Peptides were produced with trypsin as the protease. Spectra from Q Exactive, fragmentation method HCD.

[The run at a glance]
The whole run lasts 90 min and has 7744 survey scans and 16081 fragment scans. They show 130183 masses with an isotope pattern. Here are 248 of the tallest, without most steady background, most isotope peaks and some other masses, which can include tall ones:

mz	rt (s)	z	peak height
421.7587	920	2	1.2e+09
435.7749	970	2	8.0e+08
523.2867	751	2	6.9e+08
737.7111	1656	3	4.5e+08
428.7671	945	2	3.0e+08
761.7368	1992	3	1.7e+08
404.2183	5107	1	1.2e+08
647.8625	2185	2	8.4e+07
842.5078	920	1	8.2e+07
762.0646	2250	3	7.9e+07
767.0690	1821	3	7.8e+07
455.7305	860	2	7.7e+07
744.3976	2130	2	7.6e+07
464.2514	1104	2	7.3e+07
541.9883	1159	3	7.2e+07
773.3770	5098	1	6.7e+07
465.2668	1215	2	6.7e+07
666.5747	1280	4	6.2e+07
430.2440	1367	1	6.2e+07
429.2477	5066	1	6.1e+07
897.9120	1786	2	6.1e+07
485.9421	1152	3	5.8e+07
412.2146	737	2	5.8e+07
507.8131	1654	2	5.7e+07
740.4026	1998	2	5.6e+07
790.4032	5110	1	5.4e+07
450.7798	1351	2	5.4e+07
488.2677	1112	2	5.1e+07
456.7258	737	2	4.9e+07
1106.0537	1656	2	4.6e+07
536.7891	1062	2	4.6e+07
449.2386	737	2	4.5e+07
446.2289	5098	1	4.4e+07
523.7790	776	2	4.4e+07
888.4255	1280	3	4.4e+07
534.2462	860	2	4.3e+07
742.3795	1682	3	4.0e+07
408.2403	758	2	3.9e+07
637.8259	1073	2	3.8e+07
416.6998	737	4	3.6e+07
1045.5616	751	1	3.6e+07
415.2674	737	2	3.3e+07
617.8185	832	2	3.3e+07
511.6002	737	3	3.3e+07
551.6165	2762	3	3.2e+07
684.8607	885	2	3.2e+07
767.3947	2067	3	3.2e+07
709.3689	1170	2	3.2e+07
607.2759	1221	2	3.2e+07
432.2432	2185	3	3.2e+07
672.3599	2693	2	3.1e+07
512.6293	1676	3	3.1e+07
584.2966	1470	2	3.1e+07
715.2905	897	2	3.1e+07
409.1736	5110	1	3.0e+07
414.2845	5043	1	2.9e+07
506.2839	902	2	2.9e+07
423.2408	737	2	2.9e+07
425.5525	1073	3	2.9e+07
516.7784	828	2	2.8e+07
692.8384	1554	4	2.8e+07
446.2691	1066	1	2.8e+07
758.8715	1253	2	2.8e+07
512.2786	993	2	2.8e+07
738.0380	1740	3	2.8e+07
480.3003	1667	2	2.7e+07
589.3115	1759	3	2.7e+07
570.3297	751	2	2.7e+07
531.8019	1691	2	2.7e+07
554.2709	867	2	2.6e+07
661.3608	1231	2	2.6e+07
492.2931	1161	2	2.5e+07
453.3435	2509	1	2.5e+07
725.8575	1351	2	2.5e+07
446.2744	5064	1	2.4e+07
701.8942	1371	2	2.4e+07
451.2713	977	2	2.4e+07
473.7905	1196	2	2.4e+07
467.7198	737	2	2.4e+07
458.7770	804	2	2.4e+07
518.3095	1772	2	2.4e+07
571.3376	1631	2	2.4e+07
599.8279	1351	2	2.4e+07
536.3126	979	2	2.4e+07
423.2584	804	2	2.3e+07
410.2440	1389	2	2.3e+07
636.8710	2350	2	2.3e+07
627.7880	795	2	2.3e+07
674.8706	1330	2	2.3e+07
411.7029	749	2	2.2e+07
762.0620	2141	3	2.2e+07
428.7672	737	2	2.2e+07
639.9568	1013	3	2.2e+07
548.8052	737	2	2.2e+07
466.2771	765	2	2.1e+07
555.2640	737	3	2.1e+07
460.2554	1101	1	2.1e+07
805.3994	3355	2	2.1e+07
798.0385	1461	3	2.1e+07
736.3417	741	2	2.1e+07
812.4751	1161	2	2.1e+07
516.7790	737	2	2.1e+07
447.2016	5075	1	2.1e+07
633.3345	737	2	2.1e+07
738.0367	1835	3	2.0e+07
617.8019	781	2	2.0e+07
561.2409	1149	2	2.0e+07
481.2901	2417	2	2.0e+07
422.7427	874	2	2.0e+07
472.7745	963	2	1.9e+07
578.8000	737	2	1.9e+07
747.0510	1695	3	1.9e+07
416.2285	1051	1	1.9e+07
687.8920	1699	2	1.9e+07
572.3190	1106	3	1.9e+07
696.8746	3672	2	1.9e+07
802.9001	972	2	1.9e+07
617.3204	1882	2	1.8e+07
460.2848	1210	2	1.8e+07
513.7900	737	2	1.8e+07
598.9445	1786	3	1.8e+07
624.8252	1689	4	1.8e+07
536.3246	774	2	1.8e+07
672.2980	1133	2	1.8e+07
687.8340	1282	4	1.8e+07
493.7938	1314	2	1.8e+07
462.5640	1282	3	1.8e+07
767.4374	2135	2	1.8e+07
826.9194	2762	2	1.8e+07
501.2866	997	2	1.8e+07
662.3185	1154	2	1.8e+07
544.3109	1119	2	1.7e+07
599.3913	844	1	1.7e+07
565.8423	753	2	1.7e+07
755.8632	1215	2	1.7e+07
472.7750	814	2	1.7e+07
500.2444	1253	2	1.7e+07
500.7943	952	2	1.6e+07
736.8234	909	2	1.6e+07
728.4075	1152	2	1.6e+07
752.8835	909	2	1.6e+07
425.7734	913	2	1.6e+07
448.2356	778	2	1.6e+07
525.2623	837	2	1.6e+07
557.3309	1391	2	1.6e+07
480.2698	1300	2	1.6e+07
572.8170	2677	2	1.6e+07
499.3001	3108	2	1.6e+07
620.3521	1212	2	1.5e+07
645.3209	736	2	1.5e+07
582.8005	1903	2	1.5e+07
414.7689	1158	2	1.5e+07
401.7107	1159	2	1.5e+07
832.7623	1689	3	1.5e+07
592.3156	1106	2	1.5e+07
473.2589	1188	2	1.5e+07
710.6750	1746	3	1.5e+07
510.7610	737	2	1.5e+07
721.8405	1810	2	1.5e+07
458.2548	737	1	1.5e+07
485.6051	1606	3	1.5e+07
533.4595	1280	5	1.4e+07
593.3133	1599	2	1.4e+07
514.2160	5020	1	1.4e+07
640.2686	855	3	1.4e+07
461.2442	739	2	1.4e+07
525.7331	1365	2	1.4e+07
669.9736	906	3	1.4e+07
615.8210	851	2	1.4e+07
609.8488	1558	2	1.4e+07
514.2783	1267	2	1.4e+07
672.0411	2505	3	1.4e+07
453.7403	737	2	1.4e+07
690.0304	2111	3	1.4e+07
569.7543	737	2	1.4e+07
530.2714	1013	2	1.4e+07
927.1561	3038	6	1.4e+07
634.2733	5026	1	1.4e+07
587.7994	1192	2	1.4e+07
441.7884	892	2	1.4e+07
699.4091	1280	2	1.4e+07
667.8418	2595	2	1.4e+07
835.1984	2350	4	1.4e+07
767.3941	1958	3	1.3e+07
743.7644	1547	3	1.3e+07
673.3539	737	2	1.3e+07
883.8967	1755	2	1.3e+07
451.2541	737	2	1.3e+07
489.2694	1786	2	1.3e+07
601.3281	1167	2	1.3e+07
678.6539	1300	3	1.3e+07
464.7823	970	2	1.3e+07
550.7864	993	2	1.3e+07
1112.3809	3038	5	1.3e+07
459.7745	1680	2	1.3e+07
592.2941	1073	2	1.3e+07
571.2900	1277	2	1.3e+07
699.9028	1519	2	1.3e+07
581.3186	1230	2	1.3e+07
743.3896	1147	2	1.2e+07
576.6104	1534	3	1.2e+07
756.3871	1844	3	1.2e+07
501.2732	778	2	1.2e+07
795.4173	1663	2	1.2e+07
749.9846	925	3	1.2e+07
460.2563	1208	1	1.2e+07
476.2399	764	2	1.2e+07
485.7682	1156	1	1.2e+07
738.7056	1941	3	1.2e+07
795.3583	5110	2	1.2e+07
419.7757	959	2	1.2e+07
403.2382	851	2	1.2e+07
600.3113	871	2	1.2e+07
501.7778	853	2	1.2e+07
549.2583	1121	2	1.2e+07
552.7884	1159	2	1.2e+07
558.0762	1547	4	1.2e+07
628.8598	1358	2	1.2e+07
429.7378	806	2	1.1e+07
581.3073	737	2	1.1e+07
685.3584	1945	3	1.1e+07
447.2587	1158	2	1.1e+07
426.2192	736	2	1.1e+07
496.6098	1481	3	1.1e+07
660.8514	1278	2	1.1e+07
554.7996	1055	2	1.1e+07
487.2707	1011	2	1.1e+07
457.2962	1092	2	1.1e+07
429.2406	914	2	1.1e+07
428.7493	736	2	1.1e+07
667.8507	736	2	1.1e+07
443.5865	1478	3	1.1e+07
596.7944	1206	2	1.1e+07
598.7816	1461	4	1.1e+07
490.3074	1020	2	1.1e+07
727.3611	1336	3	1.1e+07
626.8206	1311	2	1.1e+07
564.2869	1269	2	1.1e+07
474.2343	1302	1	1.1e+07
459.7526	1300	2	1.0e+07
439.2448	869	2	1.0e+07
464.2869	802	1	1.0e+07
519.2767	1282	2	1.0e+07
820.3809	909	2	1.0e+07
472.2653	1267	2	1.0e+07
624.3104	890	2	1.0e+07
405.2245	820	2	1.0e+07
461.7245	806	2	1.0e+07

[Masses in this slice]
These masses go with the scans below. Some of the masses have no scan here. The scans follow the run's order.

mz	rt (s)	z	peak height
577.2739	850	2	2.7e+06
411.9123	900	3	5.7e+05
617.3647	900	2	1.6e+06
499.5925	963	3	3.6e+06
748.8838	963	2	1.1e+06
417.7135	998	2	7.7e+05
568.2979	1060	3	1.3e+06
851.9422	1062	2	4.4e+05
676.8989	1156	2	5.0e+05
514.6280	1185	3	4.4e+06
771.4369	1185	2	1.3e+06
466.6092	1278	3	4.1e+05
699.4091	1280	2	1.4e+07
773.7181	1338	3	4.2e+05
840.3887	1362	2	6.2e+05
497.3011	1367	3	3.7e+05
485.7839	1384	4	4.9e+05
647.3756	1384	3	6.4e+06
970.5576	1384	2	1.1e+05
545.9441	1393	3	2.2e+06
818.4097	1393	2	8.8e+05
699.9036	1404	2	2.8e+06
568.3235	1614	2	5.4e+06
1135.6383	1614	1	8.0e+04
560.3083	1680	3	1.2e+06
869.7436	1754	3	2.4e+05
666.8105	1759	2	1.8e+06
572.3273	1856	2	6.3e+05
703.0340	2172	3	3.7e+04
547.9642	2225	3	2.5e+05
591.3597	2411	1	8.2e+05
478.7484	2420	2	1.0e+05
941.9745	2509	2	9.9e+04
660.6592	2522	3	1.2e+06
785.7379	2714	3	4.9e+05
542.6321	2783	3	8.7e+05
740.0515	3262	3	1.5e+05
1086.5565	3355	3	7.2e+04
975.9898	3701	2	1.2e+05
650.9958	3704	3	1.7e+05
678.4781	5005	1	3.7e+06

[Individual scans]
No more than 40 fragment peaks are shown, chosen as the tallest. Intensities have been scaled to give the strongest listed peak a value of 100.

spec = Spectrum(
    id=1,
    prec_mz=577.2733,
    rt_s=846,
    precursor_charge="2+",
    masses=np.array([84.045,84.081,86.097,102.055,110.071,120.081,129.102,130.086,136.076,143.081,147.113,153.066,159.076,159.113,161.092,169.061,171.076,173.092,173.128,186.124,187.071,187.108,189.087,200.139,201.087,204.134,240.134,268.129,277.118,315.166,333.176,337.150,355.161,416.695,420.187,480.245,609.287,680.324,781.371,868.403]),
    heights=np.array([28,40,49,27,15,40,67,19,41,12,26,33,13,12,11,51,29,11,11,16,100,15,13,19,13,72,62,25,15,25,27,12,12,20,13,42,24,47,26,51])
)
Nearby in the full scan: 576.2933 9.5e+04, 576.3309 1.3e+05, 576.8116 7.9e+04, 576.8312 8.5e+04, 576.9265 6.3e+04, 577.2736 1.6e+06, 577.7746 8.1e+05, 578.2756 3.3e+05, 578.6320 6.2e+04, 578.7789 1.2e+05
Fragment assignments: 147.113: y1, 204.134: y2, 333.176: y3, 480.245: y4, 609.287: y5, 680.324: y6, 781.371: y7, 868.403: y8, 187.071: b2, 129.102: y1-18, 130.086: y1-17, 186.124: y2-18, 187.108: y2-17, 315.166: y3-18, 169.061: b2-18, 268.129: b3-18, 355.161: b4-18, 102.055: a1, 159.076: a2, 161.092: internal ST-28, 171.076: internal ST-18, 173.092: internal TA, 189.087: internal ST, 201.087: internal AE, 277.118: internal EF, 84.045: immonium E-18, 84.081: immonium K-17, 120.081: immonium F
First choice: EGVSTAEFEGK
Estimated probability: 0.99

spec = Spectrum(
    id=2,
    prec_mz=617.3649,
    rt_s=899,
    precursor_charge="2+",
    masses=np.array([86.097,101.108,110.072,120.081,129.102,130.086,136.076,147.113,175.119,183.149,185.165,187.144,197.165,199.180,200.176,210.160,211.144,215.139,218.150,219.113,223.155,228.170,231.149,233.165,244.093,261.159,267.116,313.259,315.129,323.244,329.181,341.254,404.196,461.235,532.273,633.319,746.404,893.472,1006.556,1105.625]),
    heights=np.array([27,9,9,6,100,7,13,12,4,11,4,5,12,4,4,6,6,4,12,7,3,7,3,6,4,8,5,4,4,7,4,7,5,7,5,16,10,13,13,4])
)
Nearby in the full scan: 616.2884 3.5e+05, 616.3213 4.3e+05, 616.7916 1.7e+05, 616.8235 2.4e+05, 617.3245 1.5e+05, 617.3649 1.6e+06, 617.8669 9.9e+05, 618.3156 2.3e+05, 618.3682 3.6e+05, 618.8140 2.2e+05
Fragment assignments: 147.113: y1, 218.150: y2, 461.235: y4, 532.273: y5, 633.319: y6, 746.404: y7, 893.472: y8, 1006.556: y9, 1105.625: y10, 228.170: b2, 341.254: b3, 129.102: y1-18, 130.086: y1-17, 329.181: y3-18, 210.160: b2-18, 211.144: b2-17, 323.244: b3-18, 101.108: a1, 200.176: a2, 313.259: a3, 187.144: internal IT-28, 215.139: internal IT, 233.165: internal IF-28, 244.093: internal NE, 261.159: internal IF, 315.129: internal ANE, 86.097: immonium L/I, 120.081: immonium F
First choice: KVIFITANEAK
Estimated probability: 0.99

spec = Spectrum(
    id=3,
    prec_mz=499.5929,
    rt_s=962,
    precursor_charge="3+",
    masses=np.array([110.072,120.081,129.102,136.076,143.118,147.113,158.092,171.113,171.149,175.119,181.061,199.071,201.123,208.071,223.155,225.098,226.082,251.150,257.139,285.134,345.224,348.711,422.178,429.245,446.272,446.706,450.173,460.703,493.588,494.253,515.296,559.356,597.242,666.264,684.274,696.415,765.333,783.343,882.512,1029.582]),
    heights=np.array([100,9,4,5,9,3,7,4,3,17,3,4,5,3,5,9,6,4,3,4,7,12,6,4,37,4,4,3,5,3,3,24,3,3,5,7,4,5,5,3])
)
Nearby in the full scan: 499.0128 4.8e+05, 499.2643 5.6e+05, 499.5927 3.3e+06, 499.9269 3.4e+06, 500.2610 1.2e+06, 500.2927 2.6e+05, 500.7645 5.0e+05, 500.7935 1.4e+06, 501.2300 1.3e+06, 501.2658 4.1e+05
Fragment assignments: 175.119: y1, 345.224: y3, 446.272: y4, 559.356: y5, 696.415: y6, 348.711: y6^2+, 882.512: y8, 1029.582: y9, 515.296: y9^2+, 158.092: y1-17, 429.245: y4-17, 226.082: b2-18, 450.173: b4-18, 597.242: b5-18, 684.274: b6-18, 783.343: b7-18, 460.703: b8-18^2+, 493.588: p-18^3+, 143.118: internal GL-28, 171.113: internal GL, 223.155: internal HI-28, 225.098: internal SH, 251.150: internal HI, 257.139: internal HF-28, 285.134: internal HF, 110.072: immonium H, 120.081: immonium F
First choice: ENSHFSVHITGLR
Estimated probability: 0.99

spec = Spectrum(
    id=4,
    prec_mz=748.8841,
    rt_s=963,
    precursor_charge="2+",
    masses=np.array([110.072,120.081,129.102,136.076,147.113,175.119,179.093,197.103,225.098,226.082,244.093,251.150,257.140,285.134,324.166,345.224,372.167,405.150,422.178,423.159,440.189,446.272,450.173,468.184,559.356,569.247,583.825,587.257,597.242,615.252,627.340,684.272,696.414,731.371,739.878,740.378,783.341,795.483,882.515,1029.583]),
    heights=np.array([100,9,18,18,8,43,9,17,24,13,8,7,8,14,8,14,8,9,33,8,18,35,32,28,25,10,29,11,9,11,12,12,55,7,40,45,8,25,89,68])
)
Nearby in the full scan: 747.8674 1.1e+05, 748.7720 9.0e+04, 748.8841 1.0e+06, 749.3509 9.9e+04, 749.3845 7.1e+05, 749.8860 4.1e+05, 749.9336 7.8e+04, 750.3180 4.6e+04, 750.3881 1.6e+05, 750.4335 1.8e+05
Same neutral mass as scan 3, at another charge and at about the same time. Shared peaks include that scan's y1, y3, y4, y5, y6, y8 and y9.
Fragment assignments: 175.119: y1, 345.224: y3, 446.272: y4, 559.356: y5, 696.414: y6, 795.483: y7, 882.515: y8, 1029.583: y9, 583.825: y10^2+, 627.340: y11^2+, 244.093: b2, 468.184: b4, 615.252: b5, 226.082: b2-18, 450.173: b4-18, 597.242: b5-18, 684.272: b6-18, 783.341: b7-18, 440.189: a4, 587.257: a5, 739.878: p-18^2+, 197.103: internal SH-28, 225.098: internal SH, 251.150: internal HI, 257.140: internal HF-28, 285.134: internal HF, 324.166: internal SVH, 372.167: internal SHF, 110.072: immonium H, 120.081: immonium F, 740.378: p-18^2+ M+1
First choice: ENSHFSVHITGLR
Estimated probability: 0.99

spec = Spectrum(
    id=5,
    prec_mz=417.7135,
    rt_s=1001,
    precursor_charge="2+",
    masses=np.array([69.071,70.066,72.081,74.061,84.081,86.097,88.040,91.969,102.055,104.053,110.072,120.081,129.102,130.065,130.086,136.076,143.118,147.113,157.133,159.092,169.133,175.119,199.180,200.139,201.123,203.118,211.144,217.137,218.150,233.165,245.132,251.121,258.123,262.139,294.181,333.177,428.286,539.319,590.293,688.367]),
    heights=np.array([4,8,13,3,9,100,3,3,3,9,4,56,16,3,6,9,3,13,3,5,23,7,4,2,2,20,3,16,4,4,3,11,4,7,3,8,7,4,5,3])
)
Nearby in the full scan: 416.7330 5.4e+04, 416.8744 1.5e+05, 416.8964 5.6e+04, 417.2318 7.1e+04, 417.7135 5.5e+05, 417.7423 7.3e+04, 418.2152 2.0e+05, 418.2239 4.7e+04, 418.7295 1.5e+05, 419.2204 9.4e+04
Fragment assignments: 147.113: y1, 262.139: y2, 333.177: y3, 590.293: y5, 245.132: b2, 129.102: y1-18, 130.086: y1-17, 217.137: a2, 258.123: internal AW, 84.081: immonium K-17, 86.097: immonium L/I, 88.040: immonium D, 104.053: immonium M, 159.092: immonium W
First choice: IMAWADK
Estimated probability: 0.95

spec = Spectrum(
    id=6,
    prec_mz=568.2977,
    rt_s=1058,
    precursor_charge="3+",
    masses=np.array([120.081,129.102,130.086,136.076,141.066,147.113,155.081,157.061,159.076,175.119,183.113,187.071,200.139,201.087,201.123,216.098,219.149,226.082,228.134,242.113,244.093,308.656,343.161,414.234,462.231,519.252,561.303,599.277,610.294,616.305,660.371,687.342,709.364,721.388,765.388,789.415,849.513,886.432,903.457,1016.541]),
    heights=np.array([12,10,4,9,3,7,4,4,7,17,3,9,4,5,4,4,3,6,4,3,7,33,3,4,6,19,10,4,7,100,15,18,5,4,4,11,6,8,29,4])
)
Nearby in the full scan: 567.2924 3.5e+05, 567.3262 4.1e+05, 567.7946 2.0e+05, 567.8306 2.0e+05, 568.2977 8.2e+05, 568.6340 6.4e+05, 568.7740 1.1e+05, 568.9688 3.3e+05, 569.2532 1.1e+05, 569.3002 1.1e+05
Fragment assignments: 175.119: y1, 462.231: y4, 519.252: y5, 616.305: y6, 308.656: y6^2+, 687.342: y7, 200.139: b2, 414.234: b4, 561.303: b5, 660.371: b6, 789.415: b7, 903.457: b8, 1016.541: b9, 599.277: y6-17, 183.113: b2-17, 886.432: b8-17, 141.066: internal SA-18, 155.081: internal PG, 159.076: internal SA, 187.071: internal AD, 201.087: internal AE, 216.098: internal GSA, 226.082: internal EN-18, 228.134: internal NI, 242.113: internal PGS, 244.093: internal EN, 343.161: internal VEN, 120.081: immonium F
First choice: KADVFVENIAPGSAER
Estimated probability: 0.99

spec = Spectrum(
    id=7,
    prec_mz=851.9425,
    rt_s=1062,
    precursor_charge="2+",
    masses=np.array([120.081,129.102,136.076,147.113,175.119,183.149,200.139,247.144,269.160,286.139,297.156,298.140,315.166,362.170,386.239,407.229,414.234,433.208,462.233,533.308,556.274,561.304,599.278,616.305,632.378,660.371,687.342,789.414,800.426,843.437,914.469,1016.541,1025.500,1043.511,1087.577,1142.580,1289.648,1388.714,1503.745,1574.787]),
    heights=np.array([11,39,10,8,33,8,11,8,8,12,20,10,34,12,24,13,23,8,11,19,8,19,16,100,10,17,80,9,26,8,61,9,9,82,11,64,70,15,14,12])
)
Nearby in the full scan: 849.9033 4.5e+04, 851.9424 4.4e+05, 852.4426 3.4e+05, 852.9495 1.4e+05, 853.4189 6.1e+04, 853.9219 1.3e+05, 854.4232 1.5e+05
The same neutral mass as scan 6, in a different charge state and at about the same time. The peaks in common include scan 6's b5, b6, b7, b9, y1, y4, y6 and y7.
Fragment assignments: 175.119: y1, 462.233: y4, 616.305: y6, 687.342: y7, 800.426: y8, 914.469: y9, 1043.511: y10, 1142.580: y11, 1289.648: y12, 1388.714: y13, 1503.745: y14, 1574.787: y15, 200.139: b2, 315.166: b3, 414.234: b4, 561.304: b5, 660.371: b6, 789.414: b7, 1016.541: b9, 1087.577: b10, 599.278: y6-17, 1025.500: y10-18, 297.156: b3-18, 298.140: b3-17, 386.239: a4, 533.308: a5, 632.378: a6, 247.144: internal VF, 286.139: internal ADV, 362.170: internal DVF, 433.208: internal ADVF, 120.081: immonium F
First choice: KADVFVENIAPGSAER
Estimated probability: 0.99

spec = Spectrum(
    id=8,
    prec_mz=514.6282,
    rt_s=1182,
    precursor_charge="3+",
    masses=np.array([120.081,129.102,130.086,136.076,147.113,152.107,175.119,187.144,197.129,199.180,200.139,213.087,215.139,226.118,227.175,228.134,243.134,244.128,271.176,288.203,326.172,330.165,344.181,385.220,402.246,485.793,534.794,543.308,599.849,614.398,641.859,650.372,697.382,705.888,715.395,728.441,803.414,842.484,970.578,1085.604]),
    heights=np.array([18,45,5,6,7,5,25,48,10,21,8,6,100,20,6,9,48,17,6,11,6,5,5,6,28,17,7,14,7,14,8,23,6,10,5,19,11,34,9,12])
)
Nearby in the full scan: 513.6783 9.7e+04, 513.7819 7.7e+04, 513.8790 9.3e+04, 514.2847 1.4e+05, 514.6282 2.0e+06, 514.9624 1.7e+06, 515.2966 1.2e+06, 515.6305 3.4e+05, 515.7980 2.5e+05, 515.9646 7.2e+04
Fragment assignments: 175.119: y1, 288.203: y2, 402.246: y3, 614.398: y5, 728.441: y6, 842.484: y7, 970.578: y8, 485.793: y8^2+, 1085.604: y9, 543.308: y9^2+, 599.849: y10^2+, 650.372: y11^2+, 243.134: b2, 344.181: b3, 271.176: y2-17, 385.220: y3-17, 534.794: y9-17^2+, 641.859: y11-17^2+, 705.888: y12-18^2+, 326.172: b3-18, 215.139: a2, 200.139: internal LN-28, 228.134: internal LN, 244.128: internal DK, 330.165: internal TLD
First choice: LETLDKNNVLNIR
Estimated probability: 0.99

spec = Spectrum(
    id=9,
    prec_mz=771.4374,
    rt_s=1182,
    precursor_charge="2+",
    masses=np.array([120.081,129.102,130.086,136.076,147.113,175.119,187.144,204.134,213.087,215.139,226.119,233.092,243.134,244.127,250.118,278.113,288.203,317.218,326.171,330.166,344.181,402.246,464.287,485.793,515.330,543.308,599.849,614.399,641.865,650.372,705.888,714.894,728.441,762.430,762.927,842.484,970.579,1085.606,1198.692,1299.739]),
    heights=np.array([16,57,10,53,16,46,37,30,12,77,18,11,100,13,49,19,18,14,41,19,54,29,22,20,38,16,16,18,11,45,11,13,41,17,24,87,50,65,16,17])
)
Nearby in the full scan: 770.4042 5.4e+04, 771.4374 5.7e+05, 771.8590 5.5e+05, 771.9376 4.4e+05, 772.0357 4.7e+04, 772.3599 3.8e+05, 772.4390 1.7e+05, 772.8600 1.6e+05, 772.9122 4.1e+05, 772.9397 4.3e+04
The same neutral mass as scan 8, in a different charge state and at about the same time. Shared peaks include scan 8's y6, y7, y8, y8^2+, y9, y9^2+, y10^2+ and y11^2+.
Fragment assignments: 175.119: y1, 288.203: y2, 402.246: y3, 515.330: y4, 614.399: y5, 728.441: y6, 842.484: y7, 970.579: y8, 485.793: y8^2+, 1085.606: y9, 543.308: y9^2+, 1198.692: y10, 599.849: y10^2+, 1299.739: y11, 650.372: y11^2+, 714.894: y12^2+, 243.134: b2, 344.181: b3, 641.865: y11-17^2+, 705.888: y12-18^2+, 326.171: b3-18, 215.139: a2, 762.430: p-18^2+, 762.927: p-17^2+, 244.127: internal DK, 330.166: internal TLD
First choice: LETLDKNNVLNIR
Estimated probability: 0.99

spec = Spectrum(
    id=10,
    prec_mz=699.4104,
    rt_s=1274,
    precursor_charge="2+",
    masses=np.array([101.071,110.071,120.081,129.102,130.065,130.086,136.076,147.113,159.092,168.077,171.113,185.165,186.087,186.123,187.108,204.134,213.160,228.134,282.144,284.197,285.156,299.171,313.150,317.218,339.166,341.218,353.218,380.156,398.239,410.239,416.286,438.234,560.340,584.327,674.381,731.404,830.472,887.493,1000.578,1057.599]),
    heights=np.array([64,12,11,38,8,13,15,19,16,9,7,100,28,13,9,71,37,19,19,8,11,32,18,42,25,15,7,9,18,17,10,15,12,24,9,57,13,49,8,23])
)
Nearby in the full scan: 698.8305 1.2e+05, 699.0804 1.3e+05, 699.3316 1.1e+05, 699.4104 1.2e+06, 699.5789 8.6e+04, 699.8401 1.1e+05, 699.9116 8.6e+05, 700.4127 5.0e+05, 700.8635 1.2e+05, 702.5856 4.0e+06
Fragment assignments: 147.113: y1, 204.134: y2, 317.218: y3, 416.286: y4, 560.340: y6, 674.381: y7, 731.404: y8, 830.472: y9, 887.493: y10, 1000.578: y11, 1057.599: y12, 213.160: b2, 341.218: b3, 398.239: b4, 129.102: y1-18, 130.086: y1-17, 186.123: y2-18, 187.108: y2-17, 584.327: y13-18^2+, 185.165: a2, 171.113: internal GL, 186.087: internal QG, 228.134: internal VQ, 285.156: internal VQG, 299.171: internal QGL, 101.071: immonium Q
First choice: LVQGLGVGNGSVIGK
Estimated probability: 0.99

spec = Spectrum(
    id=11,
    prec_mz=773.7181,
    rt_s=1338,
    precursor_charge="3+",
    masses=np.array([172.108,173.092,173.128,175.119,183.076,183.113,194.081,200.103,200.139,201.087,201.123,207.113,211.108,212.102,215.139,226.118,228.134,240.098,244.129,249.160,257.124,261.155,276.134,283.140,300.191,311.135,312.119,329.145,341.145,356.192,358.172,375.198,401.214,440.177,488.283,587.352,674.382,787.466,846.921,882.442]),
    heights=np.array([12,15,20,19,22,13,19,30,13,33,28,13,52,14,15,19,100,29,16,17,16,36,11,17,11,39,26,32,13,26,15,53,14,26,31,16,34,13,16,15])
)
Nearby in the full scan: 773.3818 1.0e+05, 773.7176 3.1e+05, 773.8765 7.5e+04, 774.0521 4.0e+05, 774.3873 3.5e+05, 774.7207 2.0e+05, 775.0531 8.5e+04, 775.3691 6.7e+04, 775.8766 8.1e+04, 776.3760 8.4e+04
Fragment assignments: 674.382: y6, 787.466: y7, 846.921: y15^2+, 882.442: y16^2+, 228.134: b2, 356.192: b3, 211.108: b2-17, 200.139: a2, 200.103: internal AGA, 311.135: internal QAE-18, 329.145: internal QAE
First choice: VQQAEAGATYDFNHLNVINSK
Estimated probability: 0.90

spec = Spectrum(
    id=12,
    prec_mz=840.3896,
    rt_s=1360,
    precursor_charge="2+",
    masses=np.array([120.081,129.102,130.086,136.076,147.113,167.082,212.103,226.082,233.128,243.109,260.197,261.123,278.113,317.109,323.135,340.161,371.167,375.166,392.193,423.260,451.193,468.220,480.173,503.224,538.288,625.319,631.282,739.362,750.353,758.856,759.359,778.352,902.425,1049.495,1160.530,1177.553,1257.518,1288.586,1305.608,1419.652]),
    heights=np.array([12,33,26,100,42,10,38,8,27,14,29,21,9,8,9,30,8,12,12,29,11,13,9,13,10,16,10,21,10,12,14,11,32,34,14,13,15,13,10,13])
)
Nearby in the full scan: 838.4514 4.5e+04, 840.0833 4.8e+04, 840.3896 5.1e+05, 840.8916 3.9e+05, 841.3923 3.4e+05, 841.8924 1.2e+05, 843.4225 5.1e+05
Fragment assignments: 147.113: y1, 260.197: y2, 423.260: y3, 538.288: y4, 625.319: y5, 739.362: y6, 902.425: y7, 1049.495: y8, 1177.553: y9, 1305.608: y10, 1419.652: y11, 758.856: y12^2+, 261.123: b2, 375.166: b3, 503.224: b4, 631.282: b5, 778.352: b6, 1257.518: b10, 129.102: y1-18, 130.086: y1-17, 1160.530: y9-17, 1288.586: y10-17, 233.128: a2, 750.353: a6, 212.103: internal PN, 243.109: internal NQ, 278.113: internal YN, 317.109: internal NSD, 340.161: internal PNQ, 371.167: internal NQQ, 468.220: internal PNQQ, 480.173: internal YNSD, 120.081: immonium F, 136.076: immonium Y, 759.359: y12^2+ M+1
First choice: YPNQQFYNSDYLK
Estimated probability: 0.99

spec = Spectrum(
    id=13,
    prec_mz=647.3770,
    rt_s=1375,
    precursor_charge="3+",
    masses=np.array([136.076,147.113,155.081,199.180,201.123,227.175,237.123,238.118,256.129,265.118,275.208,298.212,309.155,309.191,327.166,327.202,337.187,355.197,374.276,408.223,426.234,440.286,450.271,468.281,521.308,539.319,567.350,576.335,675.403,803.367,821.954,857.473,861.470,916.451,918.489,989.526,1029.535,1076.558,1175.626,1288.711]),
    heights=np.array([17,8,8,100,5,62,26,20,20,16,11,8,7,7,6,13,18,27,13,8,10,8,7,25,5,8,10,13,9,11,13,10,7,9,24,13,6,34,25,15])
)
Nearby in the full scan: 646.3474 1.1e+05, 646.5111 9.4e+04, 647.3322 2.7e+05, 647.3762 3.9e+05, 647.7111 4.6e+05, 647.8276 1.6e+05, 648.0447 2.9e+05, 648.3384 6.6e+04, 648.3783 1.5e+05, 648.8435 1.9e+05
Fragment assignments: 147.113: y1, 275.208: y2, 374.276: y3, 576.335: y5, 675.403: y6, 861.470: y8, 918.489: y9, 989.526: y10, 1076.558: y11, 1175.626: y12, 1288.711: y13, 821.954: y17^2+, 857.473: y18^2+, 227.175: b2, 298.212: b3, 199.180: a2, 155.081: internal PG, 201.123: internal TV, 238.118: internal PGT-18, 256.129: internal PGT, 327.166: internal APGT, 355.197: internal PGTV, 468.281: internal PGTVI, 567.350: internal PGTVIV
First choice: IIAPGTVIVSAGGEVSDVKK
Estimated probability: 0.99

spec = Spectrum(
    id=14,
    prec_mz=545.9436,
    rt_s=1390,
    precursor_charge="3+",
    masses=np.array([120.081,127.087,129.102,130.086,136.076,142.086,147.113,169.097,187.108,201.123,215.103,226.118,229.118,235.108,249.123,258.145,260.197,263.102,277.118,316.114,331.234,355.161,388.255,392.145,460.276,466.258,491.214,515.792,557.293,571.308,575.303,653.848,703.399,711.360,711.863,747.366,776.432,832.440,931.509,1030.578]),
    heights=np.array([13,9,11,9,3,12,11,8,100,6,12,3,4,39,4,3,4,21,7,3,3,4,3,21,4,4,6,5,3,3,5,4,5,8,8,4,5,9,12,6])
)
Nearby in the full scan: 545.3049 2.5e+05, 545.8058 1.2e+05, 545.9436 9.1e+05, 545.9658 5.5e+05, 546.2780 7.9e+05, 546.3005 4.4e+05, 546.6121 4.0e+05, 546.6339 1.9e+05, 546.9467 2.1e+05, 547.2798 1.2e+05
Fragment assignments: 147.113: y1, 260.197: y2, 331.234: y3, 460.276: y4, 575.303: y5, 703.399: y6, 832.440: y7, 931.509: y8, 466.258: y8^2+, 1030.578: y9, 515.792: y9^2+, 653.848: y11^2+, 711.360: y12^2+, 215.103: b2, 129.102: y1-18, 130.086: y1-17, 557.293: y5-18, 571.308: y10-18^2+, 187.108: a2, 201.123: internal EV-28, 229.118: internal EV, 235.108: internal DF-28, 249.123: internal FE-28, 258.145: internal EK, 263.102: internal DF, 277.118: internal FE, 316.114: internal DEA, 392.145: internal DFE, 491.214: internal VDFE, 120.081: immonium F, 711.863: y12^2+ M+1
First choice: DVDFEVVEKDEAIK
Estimated probability: 0.99

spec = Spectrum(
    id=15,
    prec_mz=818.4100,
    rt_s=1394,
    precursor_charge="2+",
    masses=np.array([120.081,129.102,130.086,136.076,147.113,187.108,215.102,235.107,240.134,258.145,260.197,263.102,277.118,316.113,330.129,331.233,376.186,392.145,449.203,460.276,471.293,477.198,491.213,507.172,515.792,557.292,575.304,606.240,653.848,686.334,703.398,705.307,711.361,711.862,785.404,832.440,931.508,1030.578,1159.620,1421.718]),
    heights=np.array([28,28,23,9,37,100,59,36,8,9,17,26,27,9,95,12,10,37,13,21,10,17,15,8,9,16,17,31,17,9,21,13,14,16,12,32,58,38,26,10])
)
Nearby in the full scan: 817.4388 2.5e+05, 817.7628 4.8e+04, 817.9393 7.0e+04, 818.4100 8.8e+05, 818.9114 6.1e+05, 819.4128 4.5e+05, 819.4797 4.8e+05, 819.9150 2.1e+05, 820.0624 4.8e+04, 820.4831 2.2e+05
The same neutral mass as scan 14, in a different charge state and at about the same time. The peaks in common include that scan's y5, y6, y7, y8, y9, y9^2+, y11^2+ and y12^2+.
Fragment assignments: 147.113: y1, 260.197: y2, 331.233: y3, 460.276: y4, 575.304: y5, 703.398: y6, 832.440: y7, 931.508: y8, 1030.578: y9, 515.792: y9^2+, 1159.620: y10, 653.848: y11^2+, 1421.718: y12, 711.361: y12^2+, 215.102: b2, 330.129: b3, 477.198: b4, 606.240: b5, 705.307: b6, 129.102: y1-18, 130.086: y1-17, 557.292: y5-18, 187.108: a2, 449.203: a4, 235.107: internal DF-28, 240.134: internal EK-18, 258.145: internal EK, 263.102: internal DF, 277.118: internal FE, 316.113: internal DEA, 376.186: internal FEV, 392.145: internal DFE, 491.213: internal VDFE, 120.081: immonium F, 711.862: y12^2+ M+1
First choice: DVDFEVVEKDEAIK
Estimated probability: 0.99

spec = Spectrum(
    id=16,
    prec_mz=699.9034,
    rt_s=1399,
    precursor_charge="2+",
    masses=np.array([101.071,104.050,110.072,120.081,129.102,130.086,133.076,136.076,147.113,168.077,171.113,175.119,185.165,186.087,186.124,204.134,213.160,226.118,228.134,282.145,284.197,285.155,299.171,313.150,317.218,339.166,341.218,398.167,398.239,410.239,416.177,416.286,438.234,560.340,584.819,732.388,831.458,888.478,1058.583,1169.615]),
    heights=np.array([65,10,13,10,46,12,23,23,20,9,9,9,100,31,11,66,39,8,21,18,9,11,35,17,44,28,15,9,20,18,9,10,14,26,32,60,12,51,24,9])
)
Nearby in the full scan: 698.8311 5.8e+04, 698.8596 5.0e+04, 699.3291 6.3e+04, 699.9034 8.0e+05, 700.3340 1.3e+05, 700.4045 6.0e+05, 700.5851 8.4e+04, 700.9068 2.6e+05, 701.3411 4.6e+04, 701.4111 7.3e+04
Compared with scan 10, the neutral mass is about 0.99 Da heavier. Shared peaks include that scan's b2, b3, b4, y1, y2, y3, y4 and y6. Shifted by that mass: scan 10's y8 to 732.388, y9 to 831.458, y10 to 888.478, y12 to 1058.583.
Fragment assignments: 147.113: y1, 204.134: y2, 317.218: y3, 416.286: y4, 560.340: y6, 732.388: y8, 831.458: y9, 888.478: y10, 1058.583: y12, 213.160: b2, 341.218: b3, 398.239: b4, 129.102: y1-18, 130.086: y1-17, 186.124: y2-18, 1169.615: y13-17, 584.819: y13-18^2+, 185.165: a2, 171.113: internal GL, 186.087: internal QG, 228.134: internal VQ, 285.155: internal VQG, 299.171: internal QGL, 101.071: immonium Q
First choice: LVQGLGVGN[+0.9840]GSVIGK
Estimated probability: 0.98

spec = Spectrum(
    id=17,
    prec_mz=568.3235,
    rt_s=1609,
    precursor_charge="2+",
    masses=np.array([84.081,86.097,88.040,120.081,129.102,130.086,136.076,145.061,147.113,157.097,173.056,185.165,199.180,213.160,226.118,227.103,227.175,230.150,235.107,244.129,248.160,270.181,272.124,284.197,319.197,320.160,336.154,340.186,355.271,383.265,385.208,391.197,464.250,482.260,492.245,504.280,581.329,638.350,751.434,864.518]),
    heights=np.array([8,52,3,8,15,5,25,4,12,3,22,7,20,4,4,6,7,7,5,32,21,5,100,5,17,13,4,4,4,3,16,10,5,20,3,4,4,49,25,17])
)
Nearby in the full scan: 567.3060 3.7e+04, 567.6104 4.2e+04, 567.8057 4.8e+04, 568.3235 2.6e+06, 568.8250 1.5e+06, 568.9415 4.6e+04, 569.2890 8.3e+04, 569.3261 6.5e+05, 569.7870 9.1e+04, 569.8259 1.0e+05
Fragment assignments: 147.113: y1, 248.160: y2, 319.197: y3, 482.260: y4, 581.329: y5, 638.350: y6, 751.434: y7, 864.518: y8, 173.056: b2, 272.124: b3, 385.208: b4, 129.102: y1-18, 130.086: y1-17, 230.150: y2-18, 464.250: y4-18, 88.040: a1, 145.061: a2, 244.129: a3, 157.097: internal GV, 185.165: internal VL-28, 199.180: internal LI-28, 213.160: internal VL, 227.175: internal LI, 235.107: internal YA, 270.181: internal GVL, 284.197: internal LIG, 320.160: internal GVY, 336.154: internal YAT, 383.265: internal GVLI, 391.197: internal GVYA, 84.081: immonium K-17, 86.097: immonium L/I, 136.076: immonium Y
First choice: DGVLIGVYATK
Estimated probability: 0.99

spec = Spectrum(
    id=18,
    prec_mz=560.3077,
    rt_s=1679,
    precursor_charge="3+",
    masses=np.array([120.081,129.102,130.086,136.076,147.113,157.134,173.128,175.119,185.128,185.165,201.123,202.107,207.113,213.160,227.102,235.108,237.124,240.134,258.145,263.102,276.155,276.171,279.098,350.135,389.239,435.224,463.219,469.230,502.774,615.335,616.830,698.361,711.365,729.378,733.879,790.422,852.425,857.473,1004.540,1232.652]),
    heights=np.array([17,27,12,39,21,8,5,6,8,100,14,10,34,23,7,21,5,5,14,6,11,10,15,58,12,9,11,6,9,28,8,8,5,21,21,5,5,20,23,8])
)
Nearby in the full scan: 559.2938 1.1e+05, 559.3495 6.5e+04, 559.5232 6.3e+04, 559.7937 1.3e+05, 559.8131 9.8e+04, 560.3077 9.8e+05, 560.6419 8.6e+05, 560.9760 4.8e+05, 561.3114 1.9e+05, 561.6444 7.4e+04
Fragment assignments: 147.113: y1, 276.155: y2, 389.239: y3, 615.335: y5, 729.378: y6, 857.473: y7, 1004.540: y8, 502.774: y8^2+, 1232.652: y10, 616.830: y10^2+, 698.361: y11^2+, 733.879: y12^2+, 790.422: y13^2+, 213.160: b2, 129.102: y1-18, 130.086: y1-17, 258.145: y2-18, 711.365: y6-18, 185.165: a2, 157.134: internal IA-28, 185.128: internal IA, 207.113: internal AY-28, 227.102: internal PE, 235.108: internal AY, 276.171: internal FK, 279.098: internal YD, 350.135: internal AYD, 463.219: internal IAYD, 469.230: internal PELE, 120.081: immonium F, 136.076: immonium Y
First choice: VIAYDIFKNPELEK
Estimated probability: 0.99

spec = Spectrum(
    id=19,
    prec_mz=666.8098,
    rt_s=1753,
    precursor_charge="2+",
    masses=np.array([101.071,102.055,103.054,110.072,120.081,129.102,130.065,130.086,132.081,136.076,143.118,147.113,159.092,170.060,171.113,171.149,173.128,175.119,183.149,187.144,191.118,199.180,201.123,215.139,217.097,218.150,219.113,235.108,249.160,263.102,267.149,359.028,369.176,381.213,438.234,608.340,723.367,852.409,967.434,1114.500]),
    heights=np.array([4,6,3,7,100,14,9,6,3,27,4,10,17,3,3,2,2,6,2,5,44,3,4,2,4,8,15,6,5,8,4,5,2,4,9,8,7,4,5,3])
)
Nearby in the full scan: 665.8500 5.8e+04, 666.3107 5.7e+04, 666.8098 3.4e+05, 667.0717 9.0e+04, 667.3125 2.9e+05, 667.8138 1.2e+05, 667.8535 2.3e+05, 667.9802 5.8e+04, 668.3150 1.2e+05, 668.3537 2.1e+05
Fragment assignments: 147.113: y1, 218.150: y2, 381.213: y3, 438.234: y4, 608.340: y6, 723.367: y7, 852.409: y8, 967.434: y9, 1114.500: y10, 219.113: b2, 129.102: y1-18, 130.086: y1-17, 201.123: y2-17, 191.118: a2, 143.118: internal GI-28, 171.113: internal GI, 235.108: internal YA, 263.102: internal FD, 102.055: immonium E, 120.081: immonium F, 136.076: immonium Y
First choice: AFFDEN[+0.9840]GIGYAK
Estimated probability: 0.99

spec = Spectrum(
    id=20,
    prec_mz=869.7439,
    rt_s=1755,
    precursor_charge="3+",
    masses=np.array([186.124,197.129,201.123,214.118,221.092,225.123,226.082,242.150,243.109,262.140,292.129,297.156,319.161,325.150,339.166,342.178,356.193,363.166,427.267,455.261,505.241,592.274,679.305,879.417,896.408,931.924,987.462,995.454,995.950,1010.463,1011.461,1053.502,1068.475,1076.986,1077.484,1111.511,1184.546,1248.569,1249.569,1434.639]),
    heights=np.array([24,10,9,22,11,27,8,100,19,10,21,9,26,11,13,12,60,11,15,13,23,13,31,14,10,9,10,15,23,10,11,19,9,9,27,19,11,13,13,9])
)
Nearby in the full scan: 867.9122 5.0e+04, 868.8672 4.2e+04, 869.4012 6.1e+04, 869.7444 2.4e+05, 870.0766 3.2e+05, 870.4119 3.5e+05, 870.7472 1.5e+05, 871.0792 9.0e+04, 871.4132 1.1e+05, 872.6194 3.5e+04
Fragment assignments: 1111.511: y20^2+, 242.150: b2, 455.261: b5, 225.123: b2-17, 427.267: a5, 214.118: internal AAA
First choice: QIAAAVESASC[+57.0215]GYMNTNSDDILFK selected as M+2
Estimated probability: 0.40
Other possibilities: QIAAAVESASC[+57.0215]GYMNTN[+0.9840]SDDILFK selected as M+1 (confidence 0.10); anything else (confidence 0.50)
The 1 Da shift has two readings: isotope or deamidation.

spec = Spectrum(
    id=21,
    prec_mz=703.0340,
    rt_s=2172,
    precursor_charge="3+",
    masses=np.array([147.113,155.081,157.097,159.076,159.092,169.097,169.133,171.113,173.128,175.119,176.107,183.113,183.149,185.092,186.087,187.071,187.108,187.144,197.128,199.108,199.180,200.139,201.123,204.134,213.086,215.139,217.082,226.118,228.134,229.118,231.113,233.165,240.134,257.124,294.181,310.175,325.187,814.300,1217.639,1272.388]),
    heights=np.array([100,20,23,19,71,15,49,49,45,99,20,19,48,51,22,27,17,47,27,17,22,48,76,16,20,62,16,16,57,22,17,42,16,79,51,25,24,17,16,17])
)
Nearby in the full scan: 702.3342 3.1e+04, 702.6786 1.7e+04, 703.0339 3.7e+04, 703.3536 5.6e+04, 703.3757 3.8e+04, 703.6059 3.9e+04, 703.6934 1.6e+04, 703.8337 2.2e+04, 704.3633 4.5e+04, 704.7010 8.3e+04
Fragment assignments: none made
First choice: no reliable match

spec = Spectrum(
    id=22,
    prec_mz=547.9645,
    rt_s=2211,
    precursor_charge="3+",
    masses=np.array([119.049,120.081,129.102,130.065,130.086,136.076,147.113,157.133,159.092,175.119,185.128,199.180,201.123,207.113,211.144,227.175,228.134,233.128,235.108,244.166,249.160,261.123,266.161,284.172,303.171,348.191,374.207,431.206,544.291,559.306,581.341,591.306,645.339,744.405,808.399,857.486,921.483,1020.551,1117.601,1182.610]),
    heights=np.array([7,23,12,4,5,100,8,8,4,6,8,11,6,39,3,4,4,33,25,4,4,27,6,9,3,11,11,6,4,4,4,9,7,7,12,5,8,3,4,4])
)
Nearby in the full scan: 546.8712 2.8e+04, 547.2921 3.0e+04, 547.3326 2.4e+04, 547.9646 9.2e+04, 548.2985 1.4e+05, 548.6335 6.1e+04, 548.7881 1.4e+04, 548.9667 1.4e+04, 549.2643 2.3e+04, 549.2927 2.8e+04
Fragment assignments: 147.113: y1, 284.172: y2, 431.206: y3, 544.291: y4, 645.339: y5, 808.399: y6, 921.483: y7, 591.306: y9^2+, 235.108: b2, 348.191: b3, 129.102: y1-18, 130.086: y1-17, 266.161: y2-18, 581.341: y5-64, 744.405: y6-64, 857.486: y7-64, 1020.551: y8-64, 1117.601: y9-64, 559.306: y9-64^2+, 207.113: a2, 157.133: internal AL-28, 185.128: internal AL, 199.180: internal LL-28, 211.144: internal LP, 227.175: internal LL, 233.128: internal PY-28, 261.123: internal PY, 374.207: internal LPY, 136.076: immonium Y
First choice: YALLPYLYTLM[+15.9949]HK
Estimated probability: 0.99

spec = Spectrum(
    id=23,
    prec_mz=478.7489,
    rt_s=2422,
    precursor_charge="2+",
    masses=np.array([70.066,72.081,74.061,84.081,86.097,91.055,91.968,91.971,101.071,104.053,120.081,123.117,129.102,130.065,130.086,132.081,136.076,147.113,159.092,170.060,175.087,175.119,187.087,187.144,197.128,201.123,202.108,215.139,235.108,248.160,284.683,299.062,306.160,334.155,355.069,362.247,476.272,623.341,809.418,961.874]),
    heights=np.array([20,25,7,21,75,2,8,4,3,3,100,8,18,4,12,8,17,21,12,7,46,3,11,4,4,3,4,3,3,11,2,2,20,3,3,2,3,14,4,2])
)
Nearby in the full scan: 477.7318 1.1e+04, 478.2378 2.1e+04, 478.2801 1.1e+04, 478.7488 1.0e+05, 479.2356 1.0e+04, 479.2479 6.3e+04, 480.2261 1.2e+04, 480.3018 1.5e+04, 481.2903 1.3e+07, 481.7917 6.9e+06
Fragment assignments: 147.113: y1, 248.160: y2, 476.272: y4, 623.341: y5, 809.418: y6, 334.155: b2, 129.102: y1-18, 130.086: y1-17, 306.160: a2, 187.144: internal LT-28, 197.128: internal LT-18, 215.139: internal LT, 74.061: immonium T, 84.081: immonium K-17, 86.097: immonium L/I, 120.081: immonium F, 159.092: immonium W
First choice: FWFDLTK
Estimated probability: 0.99

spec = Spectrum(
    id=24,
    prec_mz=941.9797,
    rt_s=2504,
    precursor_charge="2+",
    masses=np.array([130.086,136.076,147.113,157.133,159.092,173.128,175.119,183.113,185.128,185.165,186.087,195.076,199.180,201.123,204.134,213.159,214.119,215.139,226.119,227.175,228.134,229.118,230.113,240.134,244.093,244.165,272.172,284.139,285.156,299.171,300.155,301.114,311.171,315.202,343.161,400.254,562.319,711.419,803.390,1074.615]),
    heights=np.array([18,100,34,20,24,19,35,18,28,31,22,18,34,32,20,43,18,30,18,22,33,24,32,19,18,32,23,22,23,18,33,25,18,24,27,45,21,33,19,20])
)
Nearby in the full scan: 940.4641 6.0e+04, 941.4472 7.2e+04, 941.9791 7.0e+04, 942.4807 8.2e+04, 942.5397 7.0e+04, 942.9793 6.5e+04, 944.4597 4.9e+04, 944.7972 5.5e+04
Fragment assignments: none made
First choice: no confident match

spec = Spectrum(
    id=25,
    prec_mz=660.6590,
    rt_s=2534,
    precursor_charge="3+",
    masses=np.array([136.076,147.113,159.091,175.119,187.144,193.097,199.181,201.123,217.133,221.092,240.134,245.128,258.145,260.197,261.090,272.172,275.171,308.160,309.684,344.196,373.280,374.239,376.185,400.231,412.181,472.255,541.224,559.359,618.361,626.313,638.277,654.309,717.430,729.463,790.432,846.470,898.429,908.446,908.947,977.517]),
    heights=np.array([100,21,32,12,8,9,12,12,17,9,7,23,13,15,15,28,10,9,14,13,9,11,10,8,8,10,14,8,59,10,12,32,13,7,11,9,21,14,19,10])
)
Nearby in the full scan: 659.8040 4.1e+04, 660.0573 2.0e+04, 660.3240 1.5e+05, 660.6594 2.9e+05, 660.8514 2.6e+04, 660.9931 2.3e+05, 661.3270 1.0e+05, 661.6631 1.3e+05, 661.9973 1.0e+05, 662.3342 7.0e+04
Fragment assignments: none made
First choice: unidentified

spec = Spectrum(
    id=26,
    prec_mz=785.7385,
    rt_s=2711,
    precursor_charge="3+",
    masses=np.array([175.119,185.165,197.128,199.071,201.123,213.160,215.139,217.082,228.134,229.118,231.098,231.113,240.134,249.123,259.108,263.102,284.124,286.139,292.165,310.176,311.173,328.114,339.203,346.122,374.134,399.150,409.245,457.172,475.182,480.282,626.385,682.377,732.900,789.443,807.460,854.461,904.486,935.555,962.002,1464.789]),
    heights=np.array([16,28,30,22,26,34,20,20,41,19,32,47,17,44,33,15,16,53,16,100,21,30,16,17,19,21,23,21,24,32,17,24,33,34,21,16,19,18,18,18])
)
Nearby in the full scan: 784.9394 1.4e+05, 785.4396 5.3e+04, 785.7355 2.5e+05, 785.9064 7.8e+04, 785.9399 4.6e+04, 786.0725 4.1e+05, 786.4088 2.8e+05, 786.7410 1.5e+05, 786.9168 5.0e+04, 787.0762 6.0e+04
Fragment assignments: 310.176: y2, 409.245: y3, 480.282: y4, 807.460: y7, 935.555: y8, 682.377: y12^2+, 1464.789: y13, 732.900: y13^2+, 789.443: y14^2+, 904.486: y16^2+, 962.002: y17^2+, 286.139: b3, 292.165: y2-18, 328.114: internal DTE-18, 346.122: internal DTE
First choice: GVEFDTELTAEDLKEVVAVYK
Estimated probability: 0.99

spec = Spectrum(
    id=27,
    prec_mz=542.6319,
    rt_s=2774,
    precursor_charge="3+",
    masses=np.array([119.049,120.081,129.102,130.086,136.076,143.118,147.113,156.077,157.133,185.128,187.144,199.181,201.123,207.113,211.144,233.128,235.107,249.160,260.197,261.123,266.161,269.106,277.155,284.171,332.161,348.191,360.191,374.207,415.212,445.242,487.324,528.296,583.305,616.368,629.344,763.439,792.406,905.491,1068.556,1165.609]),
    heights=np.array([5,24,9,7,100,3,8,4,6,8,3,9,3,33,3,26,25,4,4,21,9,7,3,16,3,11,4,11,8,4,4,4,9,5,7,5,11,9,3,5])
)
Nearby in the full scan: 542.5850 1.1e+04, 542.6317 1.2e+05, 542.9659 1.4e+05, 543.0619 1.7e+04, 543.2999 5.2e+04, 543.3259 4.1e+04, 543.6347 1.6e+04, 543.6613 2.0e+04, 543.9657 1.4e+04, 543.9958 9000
Relative to scan 22, this peptide measures about 16.00 Da lighter. The peaks in common include that scan's b2, b3, y1 and y2. Moved by the same mass: scan 22's y3 to 415.212, y4 to 528.296, y5 to 629.344, y6 to 792.406, y7 to 905.491.
Fragment assignments: 147.113: y1, 284.171: y2, 415.212: y3, 528.296: y4, 629.344: y5, 792.406: y6, 905.491: y7, 1068.556: y8, 1165.609: y9, 583.305: y9^2+, 235.107: b2, 348.191: b3, 129.102: y1-18, 130.086: y1-17, 266.161: y2-18, 207.113: a2, 157.133: internal AL-28, 185.128: internal AL, 211.144: internal LP, 233.128: internal PY-28, 249.160: internal YL-28, 261.123: internal PY, 269.106: internal MH, 277.155: internal YL, 374.207: internal LPY, 136.076: immonium Y
First choice: YALLPYLYTLMHK
Estimated probability: 0.99

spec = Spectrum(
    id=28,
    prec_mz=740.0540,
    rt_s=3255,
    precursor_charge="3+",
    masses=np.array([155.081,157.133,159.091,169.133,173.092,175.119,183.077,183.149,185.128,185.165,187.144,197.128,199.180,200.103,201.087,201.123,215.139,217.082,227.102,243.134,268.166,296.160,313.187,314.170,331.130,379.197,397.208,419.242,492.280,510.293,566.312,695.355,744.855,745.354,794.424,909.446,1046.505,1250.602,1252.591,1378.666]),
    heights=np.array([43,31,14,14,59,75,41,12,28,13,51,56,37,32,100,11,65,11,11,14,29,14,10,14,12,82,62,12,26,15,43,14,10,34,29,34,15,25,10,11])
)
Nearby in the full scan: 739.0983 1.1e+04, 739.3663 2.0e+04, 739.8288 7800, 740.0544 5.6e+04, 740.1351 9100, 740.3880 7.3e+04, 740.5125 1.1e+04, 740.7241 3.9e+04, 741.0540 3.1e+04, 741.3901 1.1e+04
Fragment assignments: 175.119: y1, 419.242: y3, 566.312: y4, 695.355: y5, 794.424: y6, 909.446: y7, 1046.505: y8, 1250.602: y10, 1378.666: y11, 201.087: b2, 314.170: b3, 744.855: y12-18^2+, 745.354: y12-17^2+, 183.077: b2-18, 296.160: b3-18, 397.208: b4-18, 510.293: b5-18, 173.092: a2, 157.133: internal AL-28, 185.128: internal AL, 187.144: internal LT-28, 197.128: internal LT-18, 200.103: internal AQ, 215.139: internal LT, 313.187: internal LAQ
First choice: EALTLLAQQGFHDVEFMLR
Estimated probability: 0.99

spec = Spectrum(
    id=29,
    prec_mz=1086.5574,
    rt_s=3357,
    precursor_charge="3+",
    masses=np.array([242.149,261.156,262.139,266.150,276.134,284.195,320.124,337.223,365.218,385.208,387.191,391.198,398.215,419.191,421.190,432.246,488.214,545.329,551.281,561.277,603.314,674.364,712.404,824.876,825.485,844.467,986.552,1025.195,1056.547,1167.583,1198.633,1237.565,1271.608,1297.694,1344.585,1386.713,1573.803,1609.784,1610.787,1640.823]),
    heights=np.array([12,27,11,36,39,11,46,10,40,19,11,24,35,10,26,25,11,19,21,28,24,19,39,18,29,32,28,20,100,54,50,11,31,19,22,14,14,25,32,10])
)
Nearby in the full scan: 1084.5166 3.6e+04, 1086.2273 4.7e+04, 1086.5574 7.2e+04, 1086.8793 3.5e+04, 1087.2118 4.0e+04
Fragment assignments: 261.156: y2, 398.215: y3, 561.277: y4, 674.364: y5, 844.467: y7, 1056.547: y9, 1297.694: y11, 551.281: b6, 1167.583: y10-17, 266.150: internal PPA, 284.195: internal GLL, 365.218: internal PPAV, 387.191: internal TDGI
First choice: ADPPAVTFVLTGETDGIFQIQPDGLLYHNK selected as M+1
Estimated probability: 0.50
Other possibilities: ADPPAVTFVLTGETDGIFQ[+0.9840]IQPDGLLYHNK (confidence 0.35)
The 1 Da shift has two readings: isotope or deamidation.

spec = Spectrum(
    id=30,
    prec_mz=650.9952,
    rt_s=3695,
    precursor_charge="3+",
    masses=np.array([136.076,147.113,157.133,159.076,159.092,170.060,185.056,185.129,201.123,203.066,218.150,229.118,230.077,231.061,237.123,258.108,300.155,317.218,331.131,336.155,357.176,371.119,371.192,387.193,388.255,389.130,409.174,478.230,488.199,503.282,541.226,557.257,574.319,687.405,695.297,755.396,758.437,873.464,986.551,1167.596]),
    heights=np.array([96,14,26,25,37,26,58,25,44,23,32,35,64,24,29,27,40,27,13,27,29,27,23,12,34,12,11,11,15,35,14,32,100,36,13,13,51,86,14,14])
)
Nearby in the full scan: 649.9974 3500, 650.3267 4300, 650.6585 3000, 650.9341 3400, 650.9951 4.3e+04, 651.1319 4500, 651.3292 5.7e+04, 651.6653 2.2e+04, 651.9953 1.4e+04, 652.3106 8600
Fragment assignments: none made
First choice: not identified

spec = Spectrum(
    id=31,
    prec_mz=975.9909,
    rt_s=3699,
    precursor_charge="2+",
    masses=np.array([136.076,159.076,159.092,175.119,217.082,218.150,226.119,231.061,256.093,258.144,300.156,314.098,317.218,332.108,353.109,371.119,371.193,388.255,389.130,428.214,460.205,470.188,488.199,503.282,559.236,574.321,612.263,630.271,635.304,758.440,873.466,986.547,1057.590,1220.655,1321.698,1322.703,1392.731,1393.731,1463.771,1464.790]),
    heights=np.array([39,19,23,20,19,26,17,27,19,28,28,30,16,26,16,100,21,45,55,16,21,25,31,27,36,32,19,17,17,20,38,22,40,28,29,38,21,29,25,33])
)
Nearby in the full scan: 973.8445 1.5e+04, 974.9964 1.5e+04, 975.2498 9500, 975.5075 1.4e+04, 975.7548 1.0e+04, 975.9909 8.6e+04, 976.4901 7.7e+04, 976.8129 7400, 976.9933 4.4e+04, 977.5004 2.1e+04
Fragment assignments: none made
First choice: unidentified

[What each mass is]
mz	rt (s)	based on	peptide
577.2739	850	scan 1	EGVSTAEFEGK
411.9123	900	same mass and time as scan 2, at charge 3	KVIFITANEAK
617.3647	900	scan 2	KVIFITANEAK
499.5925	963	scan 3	ENSHFSVHITGLR
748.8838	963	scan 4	ENSHFSVHITGLR
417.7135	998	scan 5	IMAWADK
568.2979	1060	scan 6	KADVFVENIAPGSAER
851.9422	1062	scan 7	KADVFVENIAPGSAER
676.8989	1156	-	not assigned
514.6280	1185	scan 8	LETLDKNNVLNIR
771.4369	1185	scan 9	LETLDKNNVLNIR
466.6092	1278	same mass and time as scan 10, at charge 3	LVQGLGVGNGSVIGK
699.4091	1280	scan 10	LVQGLGVGNGSVIGK
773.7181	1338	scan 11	VQQAEAGATYDFNHLNVINSK
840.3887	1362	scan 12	YPNQQFYNSDYLK
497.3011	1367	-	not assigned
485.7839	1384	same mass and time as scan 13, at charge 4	IIAPGTVIVSAGGEVSDVKK
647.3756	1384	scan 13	IIAPGTVIVSAGGEVSDVKK
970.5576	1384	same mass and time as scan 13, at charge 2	IIAPGTVIVSAGGEVSDVKK
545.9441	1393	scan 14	DVDFEVVEKDEAIK
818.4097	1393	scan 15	DVDFEVVEKDEAIK
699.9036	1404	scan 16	LVQGLGVGN[+0.9840]GSVIGK
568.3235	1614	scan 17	DGVLIGVYATK
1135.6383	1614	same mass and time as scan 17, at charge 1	DGVLIGVYATK
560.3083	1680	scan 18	VIAYDIFKNPELEK
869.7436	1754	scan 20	QIAAAVESASC[+57.0215]GYMNTNSDDILFK selected as M+2 (only a guess)
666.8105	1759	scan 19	AFFDEN[+0.9840]GIGYAK
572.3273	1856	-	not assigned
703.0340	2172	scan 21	not assigned
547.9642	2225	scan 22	YALLPYLYTLM[+15.9949]HK
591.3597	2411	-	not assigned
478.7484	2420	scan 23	FWFDLTK
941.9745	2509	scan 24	not assigned
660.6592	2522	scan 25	not assigned
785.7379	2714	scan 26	GVEFDTELTAEDLKEVVAVYK
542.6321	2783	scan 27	YALLPYLYTLMHK
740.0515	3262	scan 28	EALTLLAQQGFHDVEFMLR
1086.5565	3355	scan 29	ADPPAVTFVLTGETDGIFQIQPDGLLYHNK selected as M+1 (uncertain)
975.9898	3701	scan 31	not assigned
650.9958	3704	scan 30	not assigned
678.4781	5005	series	probably an ethoxylated polymer, in a series with steps of C2H4O